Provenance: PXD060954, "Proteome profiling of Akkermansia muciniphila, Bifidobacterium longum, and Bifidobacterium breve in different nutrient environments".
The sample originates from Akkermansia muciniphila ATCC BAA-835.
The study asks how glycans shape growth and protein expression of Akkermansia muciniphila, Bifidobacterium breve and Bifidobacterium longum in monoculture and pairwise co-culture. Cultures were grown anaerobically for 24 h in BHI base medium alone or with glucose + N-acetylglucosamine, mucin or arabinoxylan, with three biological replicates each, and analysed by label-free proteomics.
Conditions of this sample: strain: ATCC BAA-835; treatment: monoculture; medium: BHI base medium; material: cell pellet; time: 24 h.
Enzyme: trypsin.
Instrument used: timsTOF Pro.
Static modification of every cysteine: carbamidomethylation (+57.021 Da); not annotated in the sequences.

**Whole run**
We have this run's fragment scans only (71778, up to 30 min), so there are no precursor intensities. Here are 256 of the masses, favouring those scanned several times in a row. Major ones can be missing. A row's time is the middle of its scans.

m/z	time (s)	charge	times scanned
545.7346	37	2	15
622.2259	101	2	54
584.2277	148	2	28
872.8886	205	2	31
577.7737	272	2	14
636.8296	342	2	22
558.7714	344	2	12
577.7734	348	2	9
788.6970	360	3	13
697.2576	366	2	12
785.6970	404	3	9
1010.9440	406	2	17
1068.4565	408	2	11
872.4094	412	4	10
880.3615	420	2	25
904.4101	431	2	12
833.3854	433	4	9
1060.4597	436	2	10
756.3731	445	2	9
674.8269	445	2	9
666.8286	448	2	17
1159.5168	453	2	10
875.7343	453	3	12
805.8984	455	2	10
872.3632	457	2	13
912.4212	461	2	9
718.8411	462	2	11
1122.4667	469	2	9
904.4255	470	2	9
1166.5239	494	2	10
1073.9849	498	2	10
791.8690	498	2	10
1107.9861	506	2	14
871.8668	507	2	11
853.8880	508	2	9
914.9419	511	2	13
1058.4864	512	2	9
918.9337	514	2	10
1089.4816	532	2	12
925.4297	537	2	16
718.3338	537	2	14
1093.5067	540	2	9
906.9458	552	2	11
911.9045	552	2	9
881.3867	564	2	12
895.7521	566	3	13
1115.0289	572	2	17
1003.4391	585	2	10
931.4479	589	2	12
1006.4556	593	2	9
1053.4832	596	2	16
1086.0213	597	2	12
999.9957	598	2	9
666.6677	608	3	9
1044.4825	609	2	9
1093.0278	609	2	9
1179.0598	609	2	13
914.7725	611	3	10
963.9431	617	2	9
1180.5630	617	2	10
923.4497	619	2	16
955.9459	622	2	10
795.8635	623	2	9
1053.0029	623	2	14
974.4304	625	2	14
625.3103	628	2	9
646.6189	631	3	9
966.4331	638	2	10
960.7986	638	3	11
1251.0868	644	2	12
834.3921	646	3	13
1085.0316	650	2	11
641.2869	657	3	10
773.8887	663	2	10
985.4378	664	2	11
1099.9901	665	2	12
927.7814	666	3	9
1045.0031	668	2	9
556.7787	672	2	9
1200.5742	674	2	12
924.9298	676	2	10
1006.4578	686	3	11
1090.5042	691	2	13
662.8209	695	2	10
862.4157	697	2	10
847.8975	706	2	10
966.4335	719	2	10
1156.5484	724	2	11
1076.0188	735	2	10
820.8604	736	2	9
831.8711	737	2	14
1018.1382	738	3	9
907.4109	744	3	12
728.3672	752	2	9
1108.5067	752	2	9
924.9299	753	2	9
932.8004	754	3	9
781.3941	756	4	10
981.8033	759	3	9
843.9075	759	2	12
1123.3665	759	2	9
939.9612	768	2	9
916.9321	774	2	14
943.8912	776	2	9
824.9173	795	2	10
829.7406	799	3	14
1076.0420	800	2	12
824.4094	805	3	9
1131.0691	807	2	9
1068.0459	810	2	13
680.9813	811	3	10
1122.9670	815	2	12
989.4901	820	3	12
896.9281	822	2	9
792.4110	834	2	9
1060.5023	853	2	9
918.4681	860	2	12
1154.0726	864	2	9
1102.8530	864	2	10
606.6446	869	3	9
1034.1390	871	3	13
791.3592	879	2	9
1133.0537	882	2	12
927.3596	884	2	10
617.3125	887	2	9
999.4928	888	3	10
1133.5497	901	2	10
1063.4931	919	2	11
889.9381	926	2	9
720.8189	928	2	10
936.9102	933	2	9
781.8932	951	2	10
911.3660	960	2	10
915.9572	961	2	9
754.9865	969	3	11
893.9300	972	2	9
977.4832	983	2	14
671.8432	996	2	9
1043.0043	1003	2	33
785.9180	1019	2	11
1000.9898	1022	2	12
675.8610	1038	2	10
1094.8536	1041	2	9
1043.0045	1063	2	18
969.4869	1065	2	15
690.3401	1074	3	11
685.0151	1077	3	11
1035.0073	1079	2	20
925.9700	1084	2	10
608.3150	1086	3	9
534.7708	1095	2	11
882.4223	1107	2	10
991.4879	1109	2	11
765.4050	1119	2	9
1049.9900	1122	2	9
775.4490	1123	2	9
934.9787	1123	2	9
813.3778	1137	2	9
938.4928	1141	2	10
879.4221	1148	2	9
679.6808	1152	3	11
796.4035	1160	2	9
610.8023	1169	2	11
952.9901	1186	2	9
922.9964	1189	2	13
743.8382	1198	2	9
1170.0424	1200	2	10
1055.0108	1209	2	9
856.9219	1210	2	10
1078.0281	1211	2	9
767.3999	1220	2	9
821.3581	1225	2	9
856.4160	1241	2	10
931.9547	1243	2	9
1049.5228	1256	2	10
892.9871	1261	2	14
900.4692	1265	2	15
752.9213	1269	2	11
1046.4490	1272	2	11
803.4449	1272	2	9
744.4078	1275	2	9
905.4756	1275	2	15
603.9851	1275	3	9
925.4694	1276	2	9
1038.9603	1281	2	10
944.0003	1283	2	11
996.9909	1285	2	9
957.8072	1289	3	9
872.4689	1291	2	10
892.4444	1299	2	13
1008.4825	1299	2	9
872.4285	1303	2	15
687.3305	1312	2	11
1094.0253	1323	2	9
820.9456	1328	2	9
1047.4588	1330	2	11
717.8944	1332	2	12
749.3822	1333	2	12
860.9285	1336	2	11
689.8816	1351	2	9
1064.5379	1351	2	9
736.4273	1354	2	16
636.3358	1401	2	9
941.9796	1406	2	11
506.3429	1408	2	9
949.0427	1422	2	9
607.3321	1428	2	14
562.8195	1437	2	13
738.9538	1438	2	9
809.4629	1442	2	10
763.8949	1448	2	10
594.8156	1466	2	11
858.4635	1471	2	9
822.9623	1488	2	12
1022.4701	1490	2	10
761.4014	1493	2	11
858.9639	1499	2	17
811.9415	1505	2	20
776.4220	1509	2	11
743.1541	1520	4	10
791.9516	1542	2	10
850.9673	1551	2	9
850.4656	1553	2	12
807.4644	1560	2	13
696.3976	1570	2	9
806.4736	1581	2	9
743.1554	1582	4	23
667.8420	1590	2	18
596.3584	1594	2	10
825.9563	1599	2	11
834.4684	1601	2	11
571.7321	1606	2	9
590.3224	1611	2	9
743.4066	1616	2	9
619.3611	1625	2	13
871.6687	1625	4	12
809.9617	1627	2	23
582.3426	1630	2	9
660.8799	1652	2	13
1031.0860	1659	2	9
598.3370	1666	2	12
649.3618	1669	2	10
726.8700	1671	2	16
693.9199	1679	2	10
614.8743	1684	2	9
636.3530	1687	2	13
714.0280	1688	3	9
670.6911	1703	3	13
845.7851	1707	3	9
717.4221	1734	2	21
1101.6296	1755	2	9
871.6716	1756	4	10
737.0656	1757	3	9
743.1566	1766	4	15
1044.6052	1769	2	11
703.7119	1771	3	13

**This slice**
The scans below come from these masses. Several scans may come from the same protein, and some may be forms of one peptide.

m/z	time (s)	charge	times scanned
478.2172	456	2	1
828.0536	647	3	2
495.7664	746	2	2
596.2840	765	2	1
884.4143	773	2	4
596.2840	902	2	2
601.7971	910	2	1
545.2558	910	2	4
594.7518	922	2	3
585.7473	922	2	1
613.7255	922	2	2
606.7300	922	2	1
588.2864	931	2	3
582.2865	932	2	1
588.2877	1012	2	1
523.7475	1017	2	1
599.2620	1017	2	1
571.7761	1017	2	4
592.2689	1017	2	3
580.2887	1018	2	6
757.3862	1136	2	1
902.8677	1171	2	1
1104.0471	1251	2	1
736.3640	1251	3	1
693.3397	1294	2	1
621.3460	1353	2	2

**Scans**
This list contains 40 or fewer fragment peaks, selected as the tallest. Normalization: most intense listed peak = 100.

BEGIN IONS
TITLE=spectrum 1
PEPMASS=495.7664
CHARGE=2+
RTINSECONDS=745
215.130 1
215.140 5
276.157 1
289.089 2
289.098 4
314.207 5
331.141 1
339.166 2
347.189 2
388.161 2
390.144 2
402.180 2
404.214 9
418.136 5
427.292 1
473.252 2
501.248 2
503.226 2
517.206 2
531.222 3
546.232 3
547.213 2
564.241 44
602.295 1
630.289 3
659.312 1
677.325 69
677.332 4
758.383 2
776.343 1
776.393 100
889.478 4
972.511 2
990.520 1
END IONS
Candidate: TLVICGAEK
Reliability: 99%
Runners-up: none in contention
Annotated peaks: 215.14 = b2; 276.16 = y2; 289.10 = int. CGA; 314.21 = b3; 331.14 = int. ICG; 339.17 = y6(2+); 347.19 = y3; 402.18 = int. ICGA; 404.21 = y4; 418.14 = int. CGAE; 427.29 = b4; 546.23 = y5-18; 547.21 = y5-17; 564.24 = y5; 659.31 = y6-18; 677.33 = y6; 758.38 = y7-18; 776.39 = y7; 889.48 = y8

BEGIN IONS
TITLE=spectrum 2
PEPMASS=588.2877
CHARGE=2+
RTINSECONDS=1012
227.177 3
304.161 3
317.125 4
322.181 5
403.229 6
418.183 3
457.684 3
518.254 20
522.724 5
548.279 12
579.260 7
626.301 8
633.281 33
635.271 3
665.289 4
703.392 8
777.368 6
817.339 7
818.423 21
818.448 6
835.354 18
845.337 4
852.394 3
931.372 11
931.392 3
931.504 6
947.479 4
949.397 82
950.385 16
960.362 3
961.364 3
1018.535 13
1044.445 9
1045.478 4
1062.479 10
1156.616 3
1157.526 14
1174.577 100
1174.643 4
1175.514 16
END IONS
Candidate: LINW(ox)DDVER
Reliability: 90%
Runners-up: none in contention
Annotated peaks: 227.18 = b2; 304.16 = y2; 403.23 = y3; 418.18 = y6(2+); 518.25 = y4; 633.28 = y5; 817.34 = y6-18; 835.35 = y6; 931.39 = y7-18; 949.40 = y7; 1062.48 = y8

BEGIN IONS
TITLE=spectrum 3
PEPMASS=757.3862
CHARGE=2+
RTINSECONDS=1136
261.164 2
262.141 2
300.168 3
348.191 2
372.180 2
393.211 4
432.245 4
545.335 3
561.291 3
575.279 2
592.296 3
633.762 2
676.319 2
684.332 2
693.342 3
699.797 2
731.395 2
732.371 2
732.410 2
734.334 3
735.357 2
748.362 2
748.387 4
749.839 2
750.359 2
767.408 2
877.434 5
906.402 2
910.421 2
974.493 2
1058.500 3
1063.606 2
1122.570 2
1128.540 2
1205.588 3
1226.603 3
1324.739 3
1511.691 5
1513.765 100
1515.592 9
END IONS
Candidate: KTYPMNFLSGIDK
Reliability: 90%
Runners-up: none in contention
Annotated peaks: 262.14 = y2; 393.21 = b3; 432.25 = y4; 561.29 = y10(2+); 684.33 = b12(2+); 693.34 = y12(2+); 735.36 = b6; 748.39 = parent-18(2+); 1513.77 = parent

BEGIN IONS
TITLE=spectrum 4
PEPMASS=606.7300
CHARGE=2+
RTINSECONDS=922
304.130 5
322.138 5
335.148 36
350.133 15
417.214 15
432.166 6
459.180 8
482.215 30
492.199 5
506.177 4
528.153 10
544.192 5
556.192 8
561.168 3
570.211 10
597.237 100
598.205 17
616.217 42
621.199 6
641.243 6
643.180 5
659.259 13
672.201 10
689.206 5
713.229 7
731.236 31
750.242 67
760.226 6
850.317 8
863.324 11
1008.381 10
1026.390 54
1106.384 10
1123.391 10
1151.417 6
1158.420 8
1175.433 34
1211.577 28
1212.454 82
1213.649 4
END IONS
Candidate: ADYIEDFCR with an aluminium ion in place of three protons (+23.958 Da); the site is not settled
Reliability: 90%
Runners-up: none in contention
Annotated peaks: 322.14 = a3; 335.15 = y2; 350.13 = b3; 432.17 = y6(2+); 482.22 = y3; 597.24 = y4; 598.21 = b5-18; 616.22 = b5; 713.23 = b6-18; 731.24 = b6; 750.24 = y5; 863.32 = y6; 1008.38 = y7-18; 1026.39 = y7; 1212.45 = parent

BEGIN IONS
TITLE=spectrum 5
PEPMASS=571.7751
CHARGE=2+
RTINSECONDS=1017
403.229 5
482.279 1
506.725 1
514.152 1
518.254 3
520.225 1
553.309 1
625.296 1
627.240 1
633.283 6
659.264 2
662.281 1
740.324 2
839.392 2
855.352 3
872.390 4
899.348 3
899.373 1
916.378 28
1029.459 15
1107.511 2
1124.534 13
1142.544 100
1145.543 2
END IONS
Compared with scan 2, this peptide measures about 33.03 Da lighter. Recurring here: scan 2's y3, y4 and y5. Shifted by that mass: that scan's y7 to 916.38, y8 to 1029.46.
Candidate: LIN(-nh3)WDDVER
Reliability: 75%
Runners-up: none in contention
Annotated peaks: 403.23 = y3; 506.73 = y8-17(2+); 514.15 = int. N(-nh3)WDD; 518.25 = y4; 625.30 = b5; 633.28 = y5; 740.32 = b6; 839.39 = b7; 899.35 = y7-17; 916.38 = y7; 1029.46 = y8; 1142.54 = parent

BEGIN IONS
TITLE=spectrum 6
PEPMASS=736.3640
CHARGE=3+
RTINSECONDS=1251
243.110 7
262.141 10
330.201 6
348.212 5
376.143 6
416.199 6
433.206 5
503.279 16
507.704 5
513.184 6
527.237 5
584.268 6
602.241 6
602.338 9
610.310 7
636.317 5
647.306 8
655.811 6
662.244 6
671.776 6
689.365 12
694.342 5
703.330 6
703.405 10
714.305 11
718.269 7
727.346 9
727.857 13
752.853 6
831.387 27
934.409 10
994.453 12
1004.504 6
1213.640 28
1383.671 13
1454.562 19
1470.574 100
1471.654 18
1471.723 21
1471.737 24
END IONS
Candidate: MEQETLVYPLADNTVLQDK
Reliability: 90%
Runners-up: none in contention
Annotated peaks: 262.14 = y2; 503.28 = y4; 703.41 = y6; 714.31 = b6-18; 831.39 = b7; 994.45 = b8; 1213.64 = y11

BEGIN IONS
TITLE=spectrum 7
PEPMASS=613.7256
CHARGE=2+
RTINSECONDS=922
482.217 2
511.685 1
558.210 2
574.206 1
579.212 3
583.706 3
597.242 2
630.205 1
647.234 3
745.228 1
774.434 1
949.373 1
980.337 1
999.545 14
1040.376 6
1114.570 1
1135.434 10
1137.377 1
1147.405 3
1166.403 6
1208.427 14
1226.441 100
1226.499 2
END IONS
Candidate: ADYIEDFCR and a calcium ion in place of two protons (+37.947 Da), position not fixed by the fragments
Reliability: 40%
Runners-up: none in contention
Annotated peaks: 482.22 = y3; 511.69 = y7-18(2+); 597.24 = y4; 630.21 = b5; 745.23 = b6; 1040.38 = y7; 1226.44 = parent

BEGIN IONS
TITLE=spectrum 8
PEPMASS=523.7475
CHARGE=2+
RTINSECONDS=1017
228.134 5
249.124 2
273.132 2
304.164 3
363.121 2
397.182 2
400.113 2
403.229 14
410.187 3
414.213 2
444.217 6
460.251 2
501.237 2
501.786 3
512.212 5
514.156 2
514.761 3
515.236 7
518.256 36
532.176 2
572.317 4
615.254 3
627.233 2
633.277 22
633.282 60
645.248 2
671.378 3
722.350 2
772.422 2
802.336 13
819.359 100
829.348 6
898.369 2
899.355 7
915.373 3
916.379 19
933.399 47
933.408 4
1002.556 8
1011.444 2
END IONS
Relative to scan 2, the neutral mass is about 129.08 Da lighter. The peaks in common include scan 2's y2, y3, y4 and y5. Moved by the same mass: that scan's y8 to 933.41 (y7 here).
Candidate: INWDDVER
Reliability: 99%
Runners-up: none in contention
Annotated peaks: 228.13 = b2; 304.16 = y2; 397.18 = b3-17; 403.23 = y3; 410.19 = y6(2+); 414.21 = b3; 501.24 = y4-17; 512.21 = b4-17; 515.24 = parent-17(2+); 518.26 = y4; 627.23 = b5-17; 633.28 = y5; 802.34 = y6-17; 819.36 = y6; 916.38 = y7-17; 933.41 = y7

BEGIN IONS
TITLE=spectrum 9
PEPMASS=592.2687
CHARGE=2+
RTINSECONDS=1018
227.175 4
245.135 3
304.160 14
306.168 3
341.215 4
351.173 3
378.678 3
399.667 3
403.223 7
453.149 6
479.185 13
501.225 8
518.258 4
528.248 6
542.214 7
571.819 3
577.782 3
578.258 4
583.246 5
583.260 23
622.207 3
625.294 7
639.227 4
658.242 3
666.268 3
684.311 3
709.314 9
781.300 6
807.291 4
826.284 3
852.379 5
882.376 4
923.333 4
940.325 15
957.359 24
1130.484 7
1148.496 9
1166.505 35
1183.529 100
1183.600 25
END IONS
Compared with scan 2, the neutral mass is about 7.96 Da heavier. Shared peaks include scan 2's b2, y2 and y3. Moved by the same mass: scan 2's y7 to 957.36.
Candidate: LINWDDVER, carrying an aluminium ion in place of three protons (+23.958 Da) at an undetermined site
Reliability: 90%
Runners-up: none in contention
Annotated peaks: 227.18 = b2; 304.16 = y2; 341.22 = b3; 403.22 = y3; 479.19 = y7(2+); 542.21 = y4; 583.26 = parent-18(2+); 625.29 = b5-17; 639.23 = y5-18; 781.30 = b6; 826.28 = y6-17; 940.33 = y7-17; 957.36 = y7; 1183.53 = parent

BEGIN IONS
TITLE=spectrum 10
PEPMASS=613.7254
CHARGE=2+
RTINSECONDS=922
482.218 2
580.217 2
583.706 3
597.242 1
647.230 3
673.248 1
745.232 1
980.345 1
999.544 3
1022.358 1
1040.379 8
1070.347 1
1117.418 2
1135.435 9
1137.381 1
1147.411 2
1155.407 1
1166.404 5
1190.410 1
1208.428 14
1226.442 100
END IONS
Candidate: ADYIEDFCR + a calcium ion in place of two protons (+37.947 Da) (site open)
Reliability: 40%
Runners-up: none in contention
Annotated peaks: 482.22 = y3; 580.22 = y4-17; 597.24 = y4; 745.23 = b6; 1022.36 = y7-18; 1040.38 = y7; 1155.41 = y8; 1226.44 = parent

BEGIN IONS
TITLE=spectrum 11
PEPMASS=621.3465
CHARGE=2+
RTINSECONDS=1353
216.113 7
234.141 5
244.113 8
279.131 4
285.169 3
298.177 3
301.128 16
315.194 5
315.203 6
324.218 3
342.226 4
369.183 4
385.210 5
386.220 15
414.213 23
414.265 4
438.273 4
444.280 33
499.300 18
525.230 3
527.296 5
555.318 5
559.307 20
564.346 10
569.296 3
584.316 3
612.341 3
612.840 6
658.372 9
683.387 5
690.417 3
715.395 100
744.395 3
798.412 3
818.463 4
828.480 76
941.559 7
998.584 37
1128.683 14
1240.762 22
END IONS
Candidate: GWGILGVDPISK
Reliability: 99%
Runners-up: none in contention
Annotated peaks: 216.11 = a2; 234.14 = y2; 298.18 = int. PIS; 301.13 = b3; 386.22 = a4; 414.21 = b4; 444.28 = y4; 499.30 = a5; 527.30 = b5; 559.31 = y5; 584.32 = b6; 612.34 = parent-18(2+); 658.37 = y6; 683.39 = b7; 715.40 = y7; 798.41 = b8; 828.48 = y8; 941.56 = y9; 998.58 = y10

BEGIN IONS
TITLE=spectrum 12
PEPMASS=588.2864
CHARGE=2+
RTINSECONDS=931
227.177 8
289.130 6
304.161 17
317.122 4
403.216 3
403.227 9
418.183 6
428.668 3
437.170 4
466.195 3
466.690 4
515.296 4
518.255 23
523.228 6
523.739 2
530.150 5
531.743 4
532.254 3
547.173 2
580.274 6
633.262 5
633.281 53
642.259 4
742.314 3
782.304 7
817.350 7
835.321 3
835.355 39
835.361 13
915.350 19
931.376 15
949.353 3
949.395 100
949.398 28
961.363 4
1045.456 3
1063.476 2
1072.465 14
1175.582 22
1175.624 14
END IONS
The same precursor as scan 2. Shared peaks include scan 2's b2, y2, y3, y4, y5, y6, y6(2+) and y7.
Candidate: LINW(ox)DDVER
Reliability: 90%
Runners-up: none in contention
Annotated peaks: 227.18 = b2; 289.13 = int. NW(ox)-28; 304.16 = y2; 317.12 = int. NW(ox); 403.23 = y3; 418.18 = y6(2+); 466.20 = y7-18(2+); 466.69 = y7-17(2+); 518.26 = y4; 523.23 = y8-17(2+); 531.74 = y8(2+); 547.17 = int. NW(ox)DD; 633.28 = y5; 817.35 = y6-18; 835.36 = y6; 931.38 = y7-18; 949.40 = y7; 1045.46 = y8-17

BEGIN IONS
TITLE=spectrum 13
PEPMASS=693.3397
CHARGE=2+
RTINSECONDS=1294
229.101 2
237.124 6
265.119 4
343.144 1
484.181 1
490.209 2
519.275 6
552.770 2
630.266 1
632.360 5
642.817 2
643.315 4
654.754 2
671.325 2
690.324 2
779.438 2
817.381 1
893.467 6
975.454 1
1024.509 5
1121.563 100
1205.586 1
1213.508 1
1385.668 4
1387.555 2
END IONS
Candidate: TYPMNFLSGIDK
Reliability: 99%
Runners-up: none in contention
Annotated peaks: 229.10 = int. PM; 237.12 = a2; 265.12 = b2; 343.14 = int. PMN; 490.21 = int. PMNF; 519.28 = y5; 552.77 = y10-17(2+); 632.36 = y6; 642.82 = y11(2+); 690.32 = int. PMNFLS; 893.47 = y8; 1024.51 = y9; 1121.56 = y10; 1385.67 = parent

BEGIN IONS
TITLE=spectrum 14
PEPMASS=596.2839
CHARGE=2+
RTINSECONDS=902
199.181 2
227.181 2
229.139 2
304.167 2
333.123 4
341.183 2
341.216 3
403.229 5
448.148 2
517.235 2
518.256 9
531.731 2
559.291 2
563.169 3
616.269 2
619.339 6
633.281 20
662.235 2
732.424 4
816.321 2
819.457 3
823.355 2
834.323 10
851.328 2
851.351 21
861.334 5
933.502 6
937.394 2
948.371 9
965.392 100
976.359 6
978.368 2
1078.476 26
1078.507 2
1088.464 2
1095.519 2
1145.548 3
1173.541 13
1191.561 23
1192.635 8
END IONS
Relative to scan 9, this peptide measures about 8.03 Da heavier. Shared peaks include that scan's b3 and y3. Moved by the same mass: scan 9's y7 to 965.39.
Candidate: LINW(diox)DDVER
Reliability: 90%
Runners-up: none in contention
Annotated peaks: 199.18 = a2; 341.22 = b3; 403.23 = y3; 448.15 = int. NW(diox)D; 518.26 = y4; 559.29 = b4; 563.17 = int. NW(diox)DD; 633.28 = y5; 834.32 = y6-17; 851.35 = y6; 948.37 = y7-17; 965.39 = y7; 1078.48 = y8; 1191.56 = parent

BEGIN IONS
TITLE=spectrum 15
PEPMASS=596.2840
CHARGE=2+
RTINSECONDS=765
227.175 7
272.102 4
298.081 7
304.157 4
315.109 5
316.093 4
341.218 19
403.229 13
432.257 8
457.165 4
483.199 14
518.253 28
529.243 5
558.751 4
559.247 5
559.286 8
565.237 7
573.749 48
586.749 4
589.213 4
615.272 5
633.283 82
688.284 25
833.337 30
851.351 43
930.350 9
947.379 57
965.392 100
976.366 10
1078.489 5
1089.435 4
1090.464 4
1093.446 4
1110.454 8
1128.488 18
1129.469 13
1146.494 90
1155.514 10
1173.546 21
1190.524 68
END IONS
Same precursor as scan 14, but 2 min earlier. The peaks in common include that scan's b3, b4, y3, y4, y5, y6, y7 and y8.
Candidate: LINW(diox)DDVER
Reliability: 90%
Runners-up: none in contention
Annotated peaks: 227.18 = b2; 304.16 = y2; 341.22 = b3; 403.23 = y3; 483.20 = y7(2+); 518.25 = y4; 559.29 = b4; 615.27 = y5-18; 633.28 = y5; 833.34 = y6-18; 851.35 = y6; 947.38 = y7-18; 965.39 = y7; 1078.49 = y8

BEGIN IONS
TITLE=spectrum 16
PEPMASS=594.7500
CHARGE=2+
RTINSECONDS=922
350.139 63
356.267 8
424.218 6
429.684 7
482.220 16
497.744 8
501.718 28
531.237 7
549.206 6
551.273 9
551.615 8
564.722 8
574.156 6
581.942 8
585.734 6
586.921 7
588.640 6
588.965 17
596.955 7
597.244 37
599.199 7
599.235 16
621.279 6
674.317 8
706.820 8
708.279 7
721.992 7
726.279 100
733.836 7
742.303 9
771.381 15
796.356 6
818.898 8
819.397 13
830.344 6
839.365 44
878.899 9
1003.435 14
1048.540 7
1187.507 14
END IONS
Compared with scan 4, this peptide measures about 23.96 Da lighter. Recurring here: scan 4's b3, y3 and y4. Moved by the same mass: that scan's y5 to 726.28, y6 to 839.37.
Candidate: ADYIEDFCR
Reliability: 99%
Runners-up: none in contention
Annotated peaks: 350.14 = b3; 482.22 = y3; 501.72 = y7(2+); 597.24 = y4; 708.28 = y5-18; 726.28 = y5; 839.37 = y6

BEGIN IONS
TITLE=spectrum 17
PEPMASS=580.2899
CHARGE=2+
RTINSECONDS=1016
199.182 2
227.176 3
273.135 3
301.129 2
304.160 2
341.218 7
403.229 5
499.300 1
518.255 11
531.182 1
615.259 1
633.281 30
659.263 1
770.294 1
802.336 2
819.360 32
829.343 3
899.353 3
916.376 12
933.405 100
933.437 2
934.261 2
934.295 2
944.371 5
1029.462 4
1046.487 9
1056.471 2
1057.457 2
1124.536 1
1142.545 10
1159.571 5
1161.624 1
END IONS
Compared with scan 12, this peptide measures about 15.99 Da lighter. The peaks in common include that scan's b2, y2, y3, y4 and y5. Shifted by that mass: scan 12's y6 to 819.36, y7 to 933.41.
Candidate: LINWDDVER
Reliability: 99%
Runners-up: none in contention
Annotated peaks: 199.18 = a2; 227.18 = b2; 273.14 = int. NW-28; 301.13 = int. NW; 304.16 = y2; 341.22 = b3; 403.23 = y3; 518.26 = y4; 531.18 = int. NWDD; 633.28 = y5; 802.34 = y6-17; 819.36 = y6; 916.38 = y7-17; 933.41 = y7; 1029.46 = y8-17; 1046.49 = y8; 1159.57 = parent

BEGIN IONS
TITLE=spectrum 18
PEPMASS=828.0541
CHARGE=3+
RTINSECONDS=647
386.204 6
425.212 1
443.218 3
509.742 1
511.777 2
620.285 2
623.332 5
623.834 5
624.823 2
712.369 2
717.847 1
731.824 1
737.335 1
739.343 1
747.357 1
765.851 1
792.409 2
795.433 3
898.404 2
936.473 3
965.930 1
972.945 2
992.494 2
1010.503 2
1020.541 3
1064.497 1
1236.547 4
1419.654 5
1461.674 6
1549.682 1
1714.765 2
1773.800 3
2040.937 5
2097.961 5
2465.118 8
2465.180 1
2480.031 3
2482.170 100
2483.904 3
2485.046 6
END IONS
Candidate: no reliable match

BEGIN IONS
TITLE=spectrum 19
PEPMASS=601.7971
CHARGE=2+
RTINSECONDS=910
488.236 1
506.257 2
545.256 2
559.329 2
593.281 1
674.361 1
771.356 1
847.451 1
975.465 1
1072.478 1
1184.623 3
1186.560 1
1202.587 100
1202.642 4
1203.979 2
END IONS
Relative to scan 8, this peptide measures about 156.10 Da heavier. Moved by the same mass, divided by the ion's charge: scan 8's y3 to 559.33 (y4 here), y4 to 674.36 (y5 here), y6 to 975.47 (y7 here), y6(2+) to 488.24 (y7(2+) here).
Candidate: INWDDVERR
Reliability: 90%
Runners-up: none in contention
Annotated peaks: 488.24 = y7(2+); 545.26 = y8(2+); 559.33 = y4; 593.28 = parent-17(2+); 674.36 = y5; 975.47 = y7; 1072.48 = y8-17; 1202.59 = parent

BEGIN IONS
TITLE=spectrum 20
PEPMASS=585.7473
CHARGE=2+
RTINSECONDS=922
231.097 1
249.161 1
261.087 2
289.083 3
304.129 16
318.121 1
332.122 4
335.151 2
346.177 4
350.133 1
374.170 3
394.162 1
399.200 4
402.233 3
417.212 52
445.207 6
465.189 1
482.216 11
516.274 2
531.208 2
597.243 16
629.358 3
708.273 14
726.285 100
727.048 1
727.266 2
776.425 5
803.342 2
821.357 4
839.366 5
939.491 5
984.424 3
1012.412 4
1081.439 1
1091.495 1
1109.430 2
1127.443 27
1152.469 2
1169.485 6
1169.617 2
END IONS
Relative to scan 16, this peptide measures about 18.01 Da lighter. The peaks in common include scan 16's y3, y4, y5 and y6.
Candidate: AD(-h2o)YIEDFCR
Reliability: 75%
Runners-up: none in contention
Annotated peaks: 261.09 = int. D(-h2o)Y; 304.13 = a3; 318.12 = y2-17; 332.12 = b3; 335.15 = y2; 374.17 = int. D(-h2o)YI; 417.21 = a4; 445.21 = b4; 465.19 = y3-17; 482.22 = y3; 597.24 = y4; 708.27 = y5-18; 726.29 = y5; 821.36 = y6-18; 839.37 = y6; 984.42 = y7-18; 1081.44 = y8-18

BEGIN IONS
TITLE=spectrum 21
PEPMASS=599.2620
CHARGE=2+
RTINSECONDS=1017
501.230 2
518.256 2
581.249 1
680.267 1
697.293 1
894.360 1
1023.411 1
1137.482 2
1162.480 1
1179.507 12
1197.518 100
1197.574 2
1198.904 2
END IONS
Candidate: LINWDDVER + a calcium ion in place of two protons (+37.947 Da) (site open)
Reliability: 40%
Runners-up: none in contention
Annotated peaks: 501.23 = y4-17; 518.26 = y4; 680.27 = b5; 894.36 = b7; 1023.41 = b8; 1197.52 = parent

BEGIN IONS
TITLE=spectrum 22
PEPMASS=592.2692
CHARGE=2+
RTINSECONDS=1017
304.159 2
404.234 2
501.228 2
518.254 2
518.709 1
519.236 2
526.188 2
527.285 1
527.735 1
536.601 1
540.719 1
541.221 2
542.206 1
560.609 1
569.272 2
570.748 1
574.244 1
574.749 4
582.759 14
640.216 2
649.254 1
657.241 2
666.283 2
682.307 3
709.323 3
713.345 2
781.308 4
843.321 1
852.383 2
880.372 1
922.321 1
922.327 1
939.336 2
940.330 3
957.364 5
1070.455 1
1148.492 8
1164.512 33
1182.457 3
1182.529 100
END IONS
Candidate: LINWDDVER with an aluminium ion in place of three protons (+23.958 Da); the site is not settled
Reliability: 40%
Runners-up: none in contention
Annotated peaks: 304.16 = y2; 501.23 = y4-17; 518.25 = y4; 640.22 = y5-17; 649.25 = b5-17; 657.24 = y5; 666.28 = b5; 781.31 = b6; 843.32 = y6; 852.38 = a7; 880.37 = b7; 939.34 = y7-18; 940.33 = y7-17; 957.36 = y7; 1070.46 = y8

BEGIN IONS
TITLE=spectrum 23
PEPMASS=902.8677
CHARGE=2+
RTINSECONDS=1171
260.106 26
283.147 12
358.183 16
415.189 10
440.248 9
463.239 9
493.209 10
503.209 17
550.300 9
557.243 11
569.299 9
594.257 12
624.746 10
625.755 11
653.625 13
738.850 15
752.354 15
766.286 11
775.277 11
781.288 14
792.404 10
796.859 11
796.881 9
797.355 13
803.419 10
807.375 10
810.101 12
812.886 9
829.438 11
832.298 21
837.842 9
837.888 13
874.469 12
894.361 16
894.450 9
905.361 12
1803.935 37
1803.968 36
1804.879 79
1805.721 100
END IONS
Candidate: none found

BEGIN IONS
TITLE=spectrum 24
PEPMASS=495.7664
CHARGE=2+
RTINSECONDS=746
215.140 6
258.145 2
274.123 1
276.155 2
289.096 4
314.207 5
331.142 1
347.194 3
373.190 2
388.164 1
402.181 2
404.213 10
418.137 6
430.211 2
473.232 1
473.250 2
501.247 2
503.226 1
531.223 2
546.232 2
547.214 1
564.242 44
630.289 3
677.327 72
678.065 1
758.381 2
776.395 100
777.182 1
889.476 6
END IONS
The same precursor as scan 1 and at about the same time. The peaks in common include scan 1's b3, y2, y3, y4, y5, y6, y7 and y8.
Candidate: TLVICGAEK
Reliability: 99%
Runners-up: none in contention
Annotated peaks: 215.14 = b2; 258.15 = y2-18; 274.12 = int. IC; 276.16 = y2; 289.10 = int. CGA; 314.21 = b3; 331.14 = int. ICG; 347.19 = y3; 373.19 = int. VIC; 402.18 = int. ICGA; 404.21 = y4; 418.14 = int. CGAE; 430.21 = int. VICG; 546.23 = y5-18; 547.21 = y5-17; 564.24 = y5; 677.33 = y6; 758.38 = y7-18; 776.40 = y7; 889.48 = y8

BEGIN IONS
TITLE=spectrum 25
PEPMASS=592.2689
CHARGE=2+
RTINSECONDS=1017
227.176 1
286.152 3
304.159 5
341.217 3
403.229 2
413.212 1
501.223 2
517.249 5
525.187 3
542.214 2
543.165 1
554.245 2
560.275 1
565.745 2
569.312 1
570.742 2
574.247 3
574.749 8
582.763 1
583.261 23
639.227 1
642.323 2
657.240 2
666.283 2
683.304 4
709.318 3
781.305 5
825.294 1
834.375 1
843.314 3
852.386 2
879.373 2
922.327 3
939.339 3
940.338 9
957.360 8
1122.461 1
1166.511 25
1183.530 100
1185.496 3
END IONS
Same precursor as scan 9 and at about the same time. The peaks in common include that scan's b2, b3, b6, y2, y3, y4 and y7.
Candidate: LINWDDVER + an aluminium ion in place of three protons (+23.958 Da) (site open)
Reliability: 90%
Runners-up: none in contention
Annotated peaks: 227.18 = b2; 286.15 = y2-18; 304.16 = y2; 341.22 = b3; 403.23 = y3; 525.19 = y4-17; 542.21 = y4; 583.26 = parent-18(2+); 639.23 = y5-18; 642.32 = b5; 657.24 = y5; 781.31 = b6; 843.31 = y6; 940.34 = y7-17; 957.36 = y7; 1183.53 = parent

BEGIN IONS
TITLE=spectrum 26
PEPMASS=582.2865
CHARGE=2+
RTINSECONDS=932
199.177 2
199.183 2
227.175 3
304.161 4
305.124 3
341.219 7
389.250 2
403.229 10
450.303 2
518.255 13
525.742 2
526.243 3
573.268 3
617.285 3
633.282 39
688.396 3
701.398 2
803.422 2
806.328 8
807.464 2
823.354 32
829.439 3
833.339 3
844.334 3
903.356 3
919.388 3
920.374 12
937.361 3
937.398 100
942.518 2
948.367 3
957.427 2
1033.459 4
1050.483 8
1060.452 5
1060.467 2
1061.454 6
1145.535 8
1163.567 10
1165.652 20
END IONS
Against scan 17, the neutral mass is about 3.99 Da heavier. The peaks in common include scan 17's b2, b3, y2, y3, y4 and y5. Moved by the same mass: that scan's y6 to 823.35, y7 to 937.40, y8 to 1050.48.
Candidate: LINW(kyn)DDVER
Reliability: 90%
Runners-up: none in contention
Annotated peaks: 199.18 = a2; 227.18 = b2; 304.16 = y2; 305.12 = int. NW(kyn); 341.22 = b3; 403.23 = y3; 518.26 = y4; 525.74 = y8(2+); 633.28 = y5; 806.33 = y6-17; 823.35 = y6; 919.39 = y7-18; 920.37 = y7-17; 937.40 = y7; 1033.46 = y8-17; 1050.48 = y8; 1163.57 = parent

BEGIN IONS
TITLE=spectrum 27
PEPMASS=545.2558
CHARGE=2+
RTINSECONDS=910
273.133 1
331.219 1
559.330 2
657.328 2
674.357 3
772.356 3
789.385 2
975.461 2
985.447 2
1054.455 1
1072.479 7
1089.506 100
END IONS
Compared with scan 19, this peptide measures about 113.08 Da lighter. Recurring here: that scan's y4, y5 and y7.
Candidate: NWDDVERR
Reliability: 90%
Runners-up: none in contention
Annotated peaks: 273.13 = a2; 331.22 = y2; 559.33 = y4; 657.33 = y5-17; 674.36 = y5; 772.36 = y6-17; 789.39 = y6; 975.46 = y7; 1089.51 = parent

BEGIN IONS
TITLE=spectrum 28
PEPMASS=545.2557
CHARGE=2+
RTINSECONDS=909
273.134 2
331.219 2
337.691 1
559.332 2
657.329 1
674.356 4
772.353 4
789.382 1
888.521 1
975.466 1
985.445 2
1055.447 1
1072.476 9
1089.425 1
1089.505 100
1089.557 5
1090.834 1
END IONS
Same precursor as scan 27 and at about the same time. Shared peaks include scan 27's y2, y4, y5, y6 and y7.
Candidate: NWDDVERR
Reliability: 90%
Runners-up: none in contention
Annotated peaks: 273.13 = a2; 331.22 = y2; 559.33 = y4; 657.33 = y5-17; 674.36 = y5; 772.35 = y6-17; 789.38 = y6; 975.47 = y7; 1089.51 = parent

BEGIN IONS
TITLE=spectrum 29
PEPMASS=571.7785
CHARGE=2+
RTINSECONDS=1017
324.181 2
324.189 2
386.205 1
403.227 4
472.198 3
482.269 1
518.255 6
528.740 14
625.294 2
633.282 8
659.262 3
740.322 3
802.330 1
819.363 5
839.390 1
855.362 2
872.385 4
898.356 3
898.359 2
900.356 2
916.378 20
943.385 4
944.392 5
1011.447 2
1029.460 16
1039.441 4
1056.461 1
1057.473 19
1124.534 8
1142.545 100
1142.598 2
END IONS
Compared with scan 17, the neutral mass is about 17.02 Da lighter. Shared peaks include scan 17's y3, y4, y5 and y6. Moved by the same mass: scan 17's b3 to 324.19, y7 to 916.38, y8 to 1029.46.
Candidate: LIN(-nh3)WDDVER
Reliability: 75%
Runners-up: none in contention
Annotated peaks: 324.19 = b3; 386.21 = y3-17; 403.23 = y3; 518.26 = y4; 625.29 = b5; 633.28 = y5; 740.32 = b6; 802.33 = y6-17; 819.36 = y6; 839.39 = b7; 898.36 = y7-18; 916.38 = y7; 1011.45 = y8-18; 1029.46 = y8; 1142.55 = parent

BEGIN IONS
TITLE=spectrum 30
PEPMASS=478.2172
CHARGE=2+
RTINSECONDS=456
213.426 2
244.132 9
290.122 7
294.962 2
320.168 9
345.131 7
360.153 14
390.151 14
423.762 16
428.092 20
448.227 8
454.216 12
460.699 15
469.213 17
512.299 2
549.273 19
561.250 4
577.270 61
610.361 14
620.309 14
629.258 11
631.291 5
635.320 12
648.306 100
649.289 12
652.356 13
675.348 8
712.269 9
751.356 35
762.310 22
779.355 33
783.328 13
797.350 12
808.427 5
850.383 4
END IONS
Candidate: RYQEAMAS
Reliability: 99%
Runners-up: none in contention
Annotated peaks: 320.17 = b2; 448.23 = b3; 469.21 = parent-18(2+); 549.27 = a4; 577.27 = b4; 620.31 = a5; 648.31 = b5; 850.38 = b7

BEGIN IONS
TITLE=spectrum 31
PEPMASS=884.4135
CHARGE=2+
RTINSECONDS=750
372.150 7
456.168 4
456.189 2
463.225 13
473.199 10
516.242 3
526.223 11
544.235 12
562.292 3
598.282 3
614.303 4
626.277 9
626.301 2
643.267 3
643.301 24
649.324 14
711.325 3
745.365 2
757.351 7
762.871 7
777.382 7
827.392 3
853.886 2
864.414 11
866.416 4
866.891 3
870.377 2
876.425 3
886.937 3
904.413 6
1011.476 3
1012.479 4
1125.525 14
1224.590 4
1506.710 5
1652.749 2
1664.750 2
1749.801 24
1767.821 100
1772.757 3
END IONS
Candidate: NEQTAVNFSQSVSNSR
Reliability: 99%
Runners-up: none in contention
Annotated peaks: 372.15 = b3; 456.17 = b4-17; 463.23 = y4; 473.20 = b4; 516.24 = a5; 526.22 = b5-18; 544.24 = b5; 562.29 = y5; 626.28 = b6-17; 643.30 = b6; 649.32 = y6; 757.35 = b7; 762.87 = y14(2+); 777.38 = y7; 827.39 = y15(2+); 864.41 = y8; 904.41 = b8; 1011.48 = y9; 1125.53 = y10; 1224.59 = y11; 1767.82 = parent

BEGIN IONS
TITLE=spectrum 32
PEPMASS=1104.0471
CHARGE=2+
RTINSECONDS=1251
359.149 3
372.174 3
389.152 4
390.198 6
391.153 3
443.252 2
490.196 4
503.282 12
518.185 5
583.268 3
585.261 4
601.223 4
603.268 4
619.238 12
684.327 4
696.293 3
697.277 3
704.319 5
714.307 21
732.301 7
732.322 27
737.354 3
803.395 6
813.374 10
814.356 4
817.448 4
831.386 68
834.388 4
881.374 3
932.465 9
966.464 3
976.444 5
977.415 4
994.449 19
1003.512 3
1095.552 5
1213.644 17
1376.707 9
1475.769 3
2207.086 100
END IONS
Same neutral mass as scan 6, at another charge and at about the same time. Shared peaks include scan 6's b7, b8, y4 and y11.
Candidate: MEQETLVYPLADNTVLQDK
Reliability: 99%
Runners-up: none in contention
Annotated peaks: 389.15 = b3; 390.20 = y3; 443.25 = int. ETLV; 490.20 = a4; 503.28 = y4; 518.19 = b4; 601.22 = b5-18; 619.24 = b5; 714.31 = b6-18; 732.32 = b6; 803.40 = a7; 813.37 = b7-18; 814.36 = b7-17; 817.45 = y7; 831.39 = b7; 932.47 = y8; 966.46 = a8; 976.44 = b8-18; 977.42 = b8-17; 994.45 = b8; 1003.51 = y9; 1095.55 = parent-17(2+); 1213.64 = y11; 1376.71 = y12; 1475.77 = y13; 2207.09 = parent

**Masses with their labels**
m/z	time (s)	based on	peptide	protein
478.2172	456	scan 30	RYQEAMAS	Superoxide dismutase (B2ULM5)
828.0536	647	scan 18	unknown	-
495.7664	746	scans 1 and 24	TLVICGAEK	Superoxide dismutase (B2ULM5)
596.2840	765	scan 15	LINW(diox)DDVER	Superoxide dismutase (B2ULM5)
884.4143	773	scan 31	NEQTAVNFSQSVSNSR	Serine/threonine protein kinase (B2UP34)
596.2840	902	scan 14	LINW(diox)DDVER	Superoxide dismutase (B2ULM5)
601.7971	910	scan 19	INWDDVERR	Superoxide dismutase (B2ULM5)
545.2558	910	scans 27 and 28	NWDDVERR	Superoxide dismutase (B2ULM5)
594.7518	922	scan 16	ADYIEDFCR	Superoxide dismutase (B2ULM5)
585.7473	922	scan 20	AD(-h2o)YIEDFCR (uncertain)	Superoxide dismutase (B2ULM5), if the peptide is right
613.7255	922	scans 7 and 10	ADYIEDFCR + a calcium ion in place of two protons (+37.947 Da) (site open) (only a guess)	Superoxide dismutase (B2ULM5), if the peptide is right
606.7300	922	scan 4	ADYIEDFCR with an aluminium ion in place of three protons (+23.958 Da); the site is not settled	Superoxide dismutase (B2ULM5)
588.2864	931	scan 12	LINW(ox)DDVER	Superoxide dismutase (B2ULM5)
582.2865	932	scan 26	LINW(kyn)DDVER	Superoxide dismutase (B2ULM5)
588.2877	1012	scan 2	LINW(ox)DDVER	Superoxide dismutase (B2ULM5)
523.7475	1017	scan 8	INWDDVER	Superoxide dismutase (B2ULM5)
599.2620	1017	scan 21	LINWDDVER, carrying a calcium ion in place of two protons (+37.947 Da) at an undetermined site (only a guess)	Superoxide dismutase (B2ULM5), if the peptide is right
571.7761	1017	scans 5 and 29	LIN(-nh3)WDDVER (uncertain)	Superoxide dismutase (B2ULM5), if the peptide is right
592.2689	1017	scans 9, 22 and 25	LINWDDVER with an aluminium ion in place of three protons (+23.958 Da); the site is not settled	Superoxide dismutase (B2ULM5)
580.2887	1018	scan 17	LINWDDVER	Superoxide dismutase (B2ULM5)
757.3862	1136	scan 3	KTYPMNFLSGIDK	Serine/threonine protein kinase (B2UP34)
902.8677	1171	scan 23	unknown	-
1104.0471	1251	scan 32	MEQETLVYPLADNTVLQDK	Serine/threonine protein kinase (B2UP34)
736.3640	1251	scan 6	MEQETLVYPLADNTVLQDK	Serine/threonine protein kinase (B2UP34)
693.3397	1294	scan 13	TYPMNFLSGIDK	Serine/threonine protein kinase (B2UP34)
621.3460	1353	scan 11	GWGILGVDPISK	Superoxide dismutase (B2ULM5)

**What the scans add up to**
- Scans 1, 2, 4, 8, 9, 11, 12, 14, 15, 16, 17, 19, 24, 25, 26, 27, 28 and 30: 8 peptides of Superoxide dismutase (Amuc_1592, B2ULM5). These scans cover residues 138-158 and 189-214 of its 214 residues. Scans 5, 7, 10, 20, 21, 22 and 29 may belong here too.
- Scans 3, 6, 13, 31 and 32: 4 peptides of Serine/threonine protein kinase (Amuc_1994, B2UP34). These scans cover residues 1-19, 70-85 and 263-275 of its 349 residues.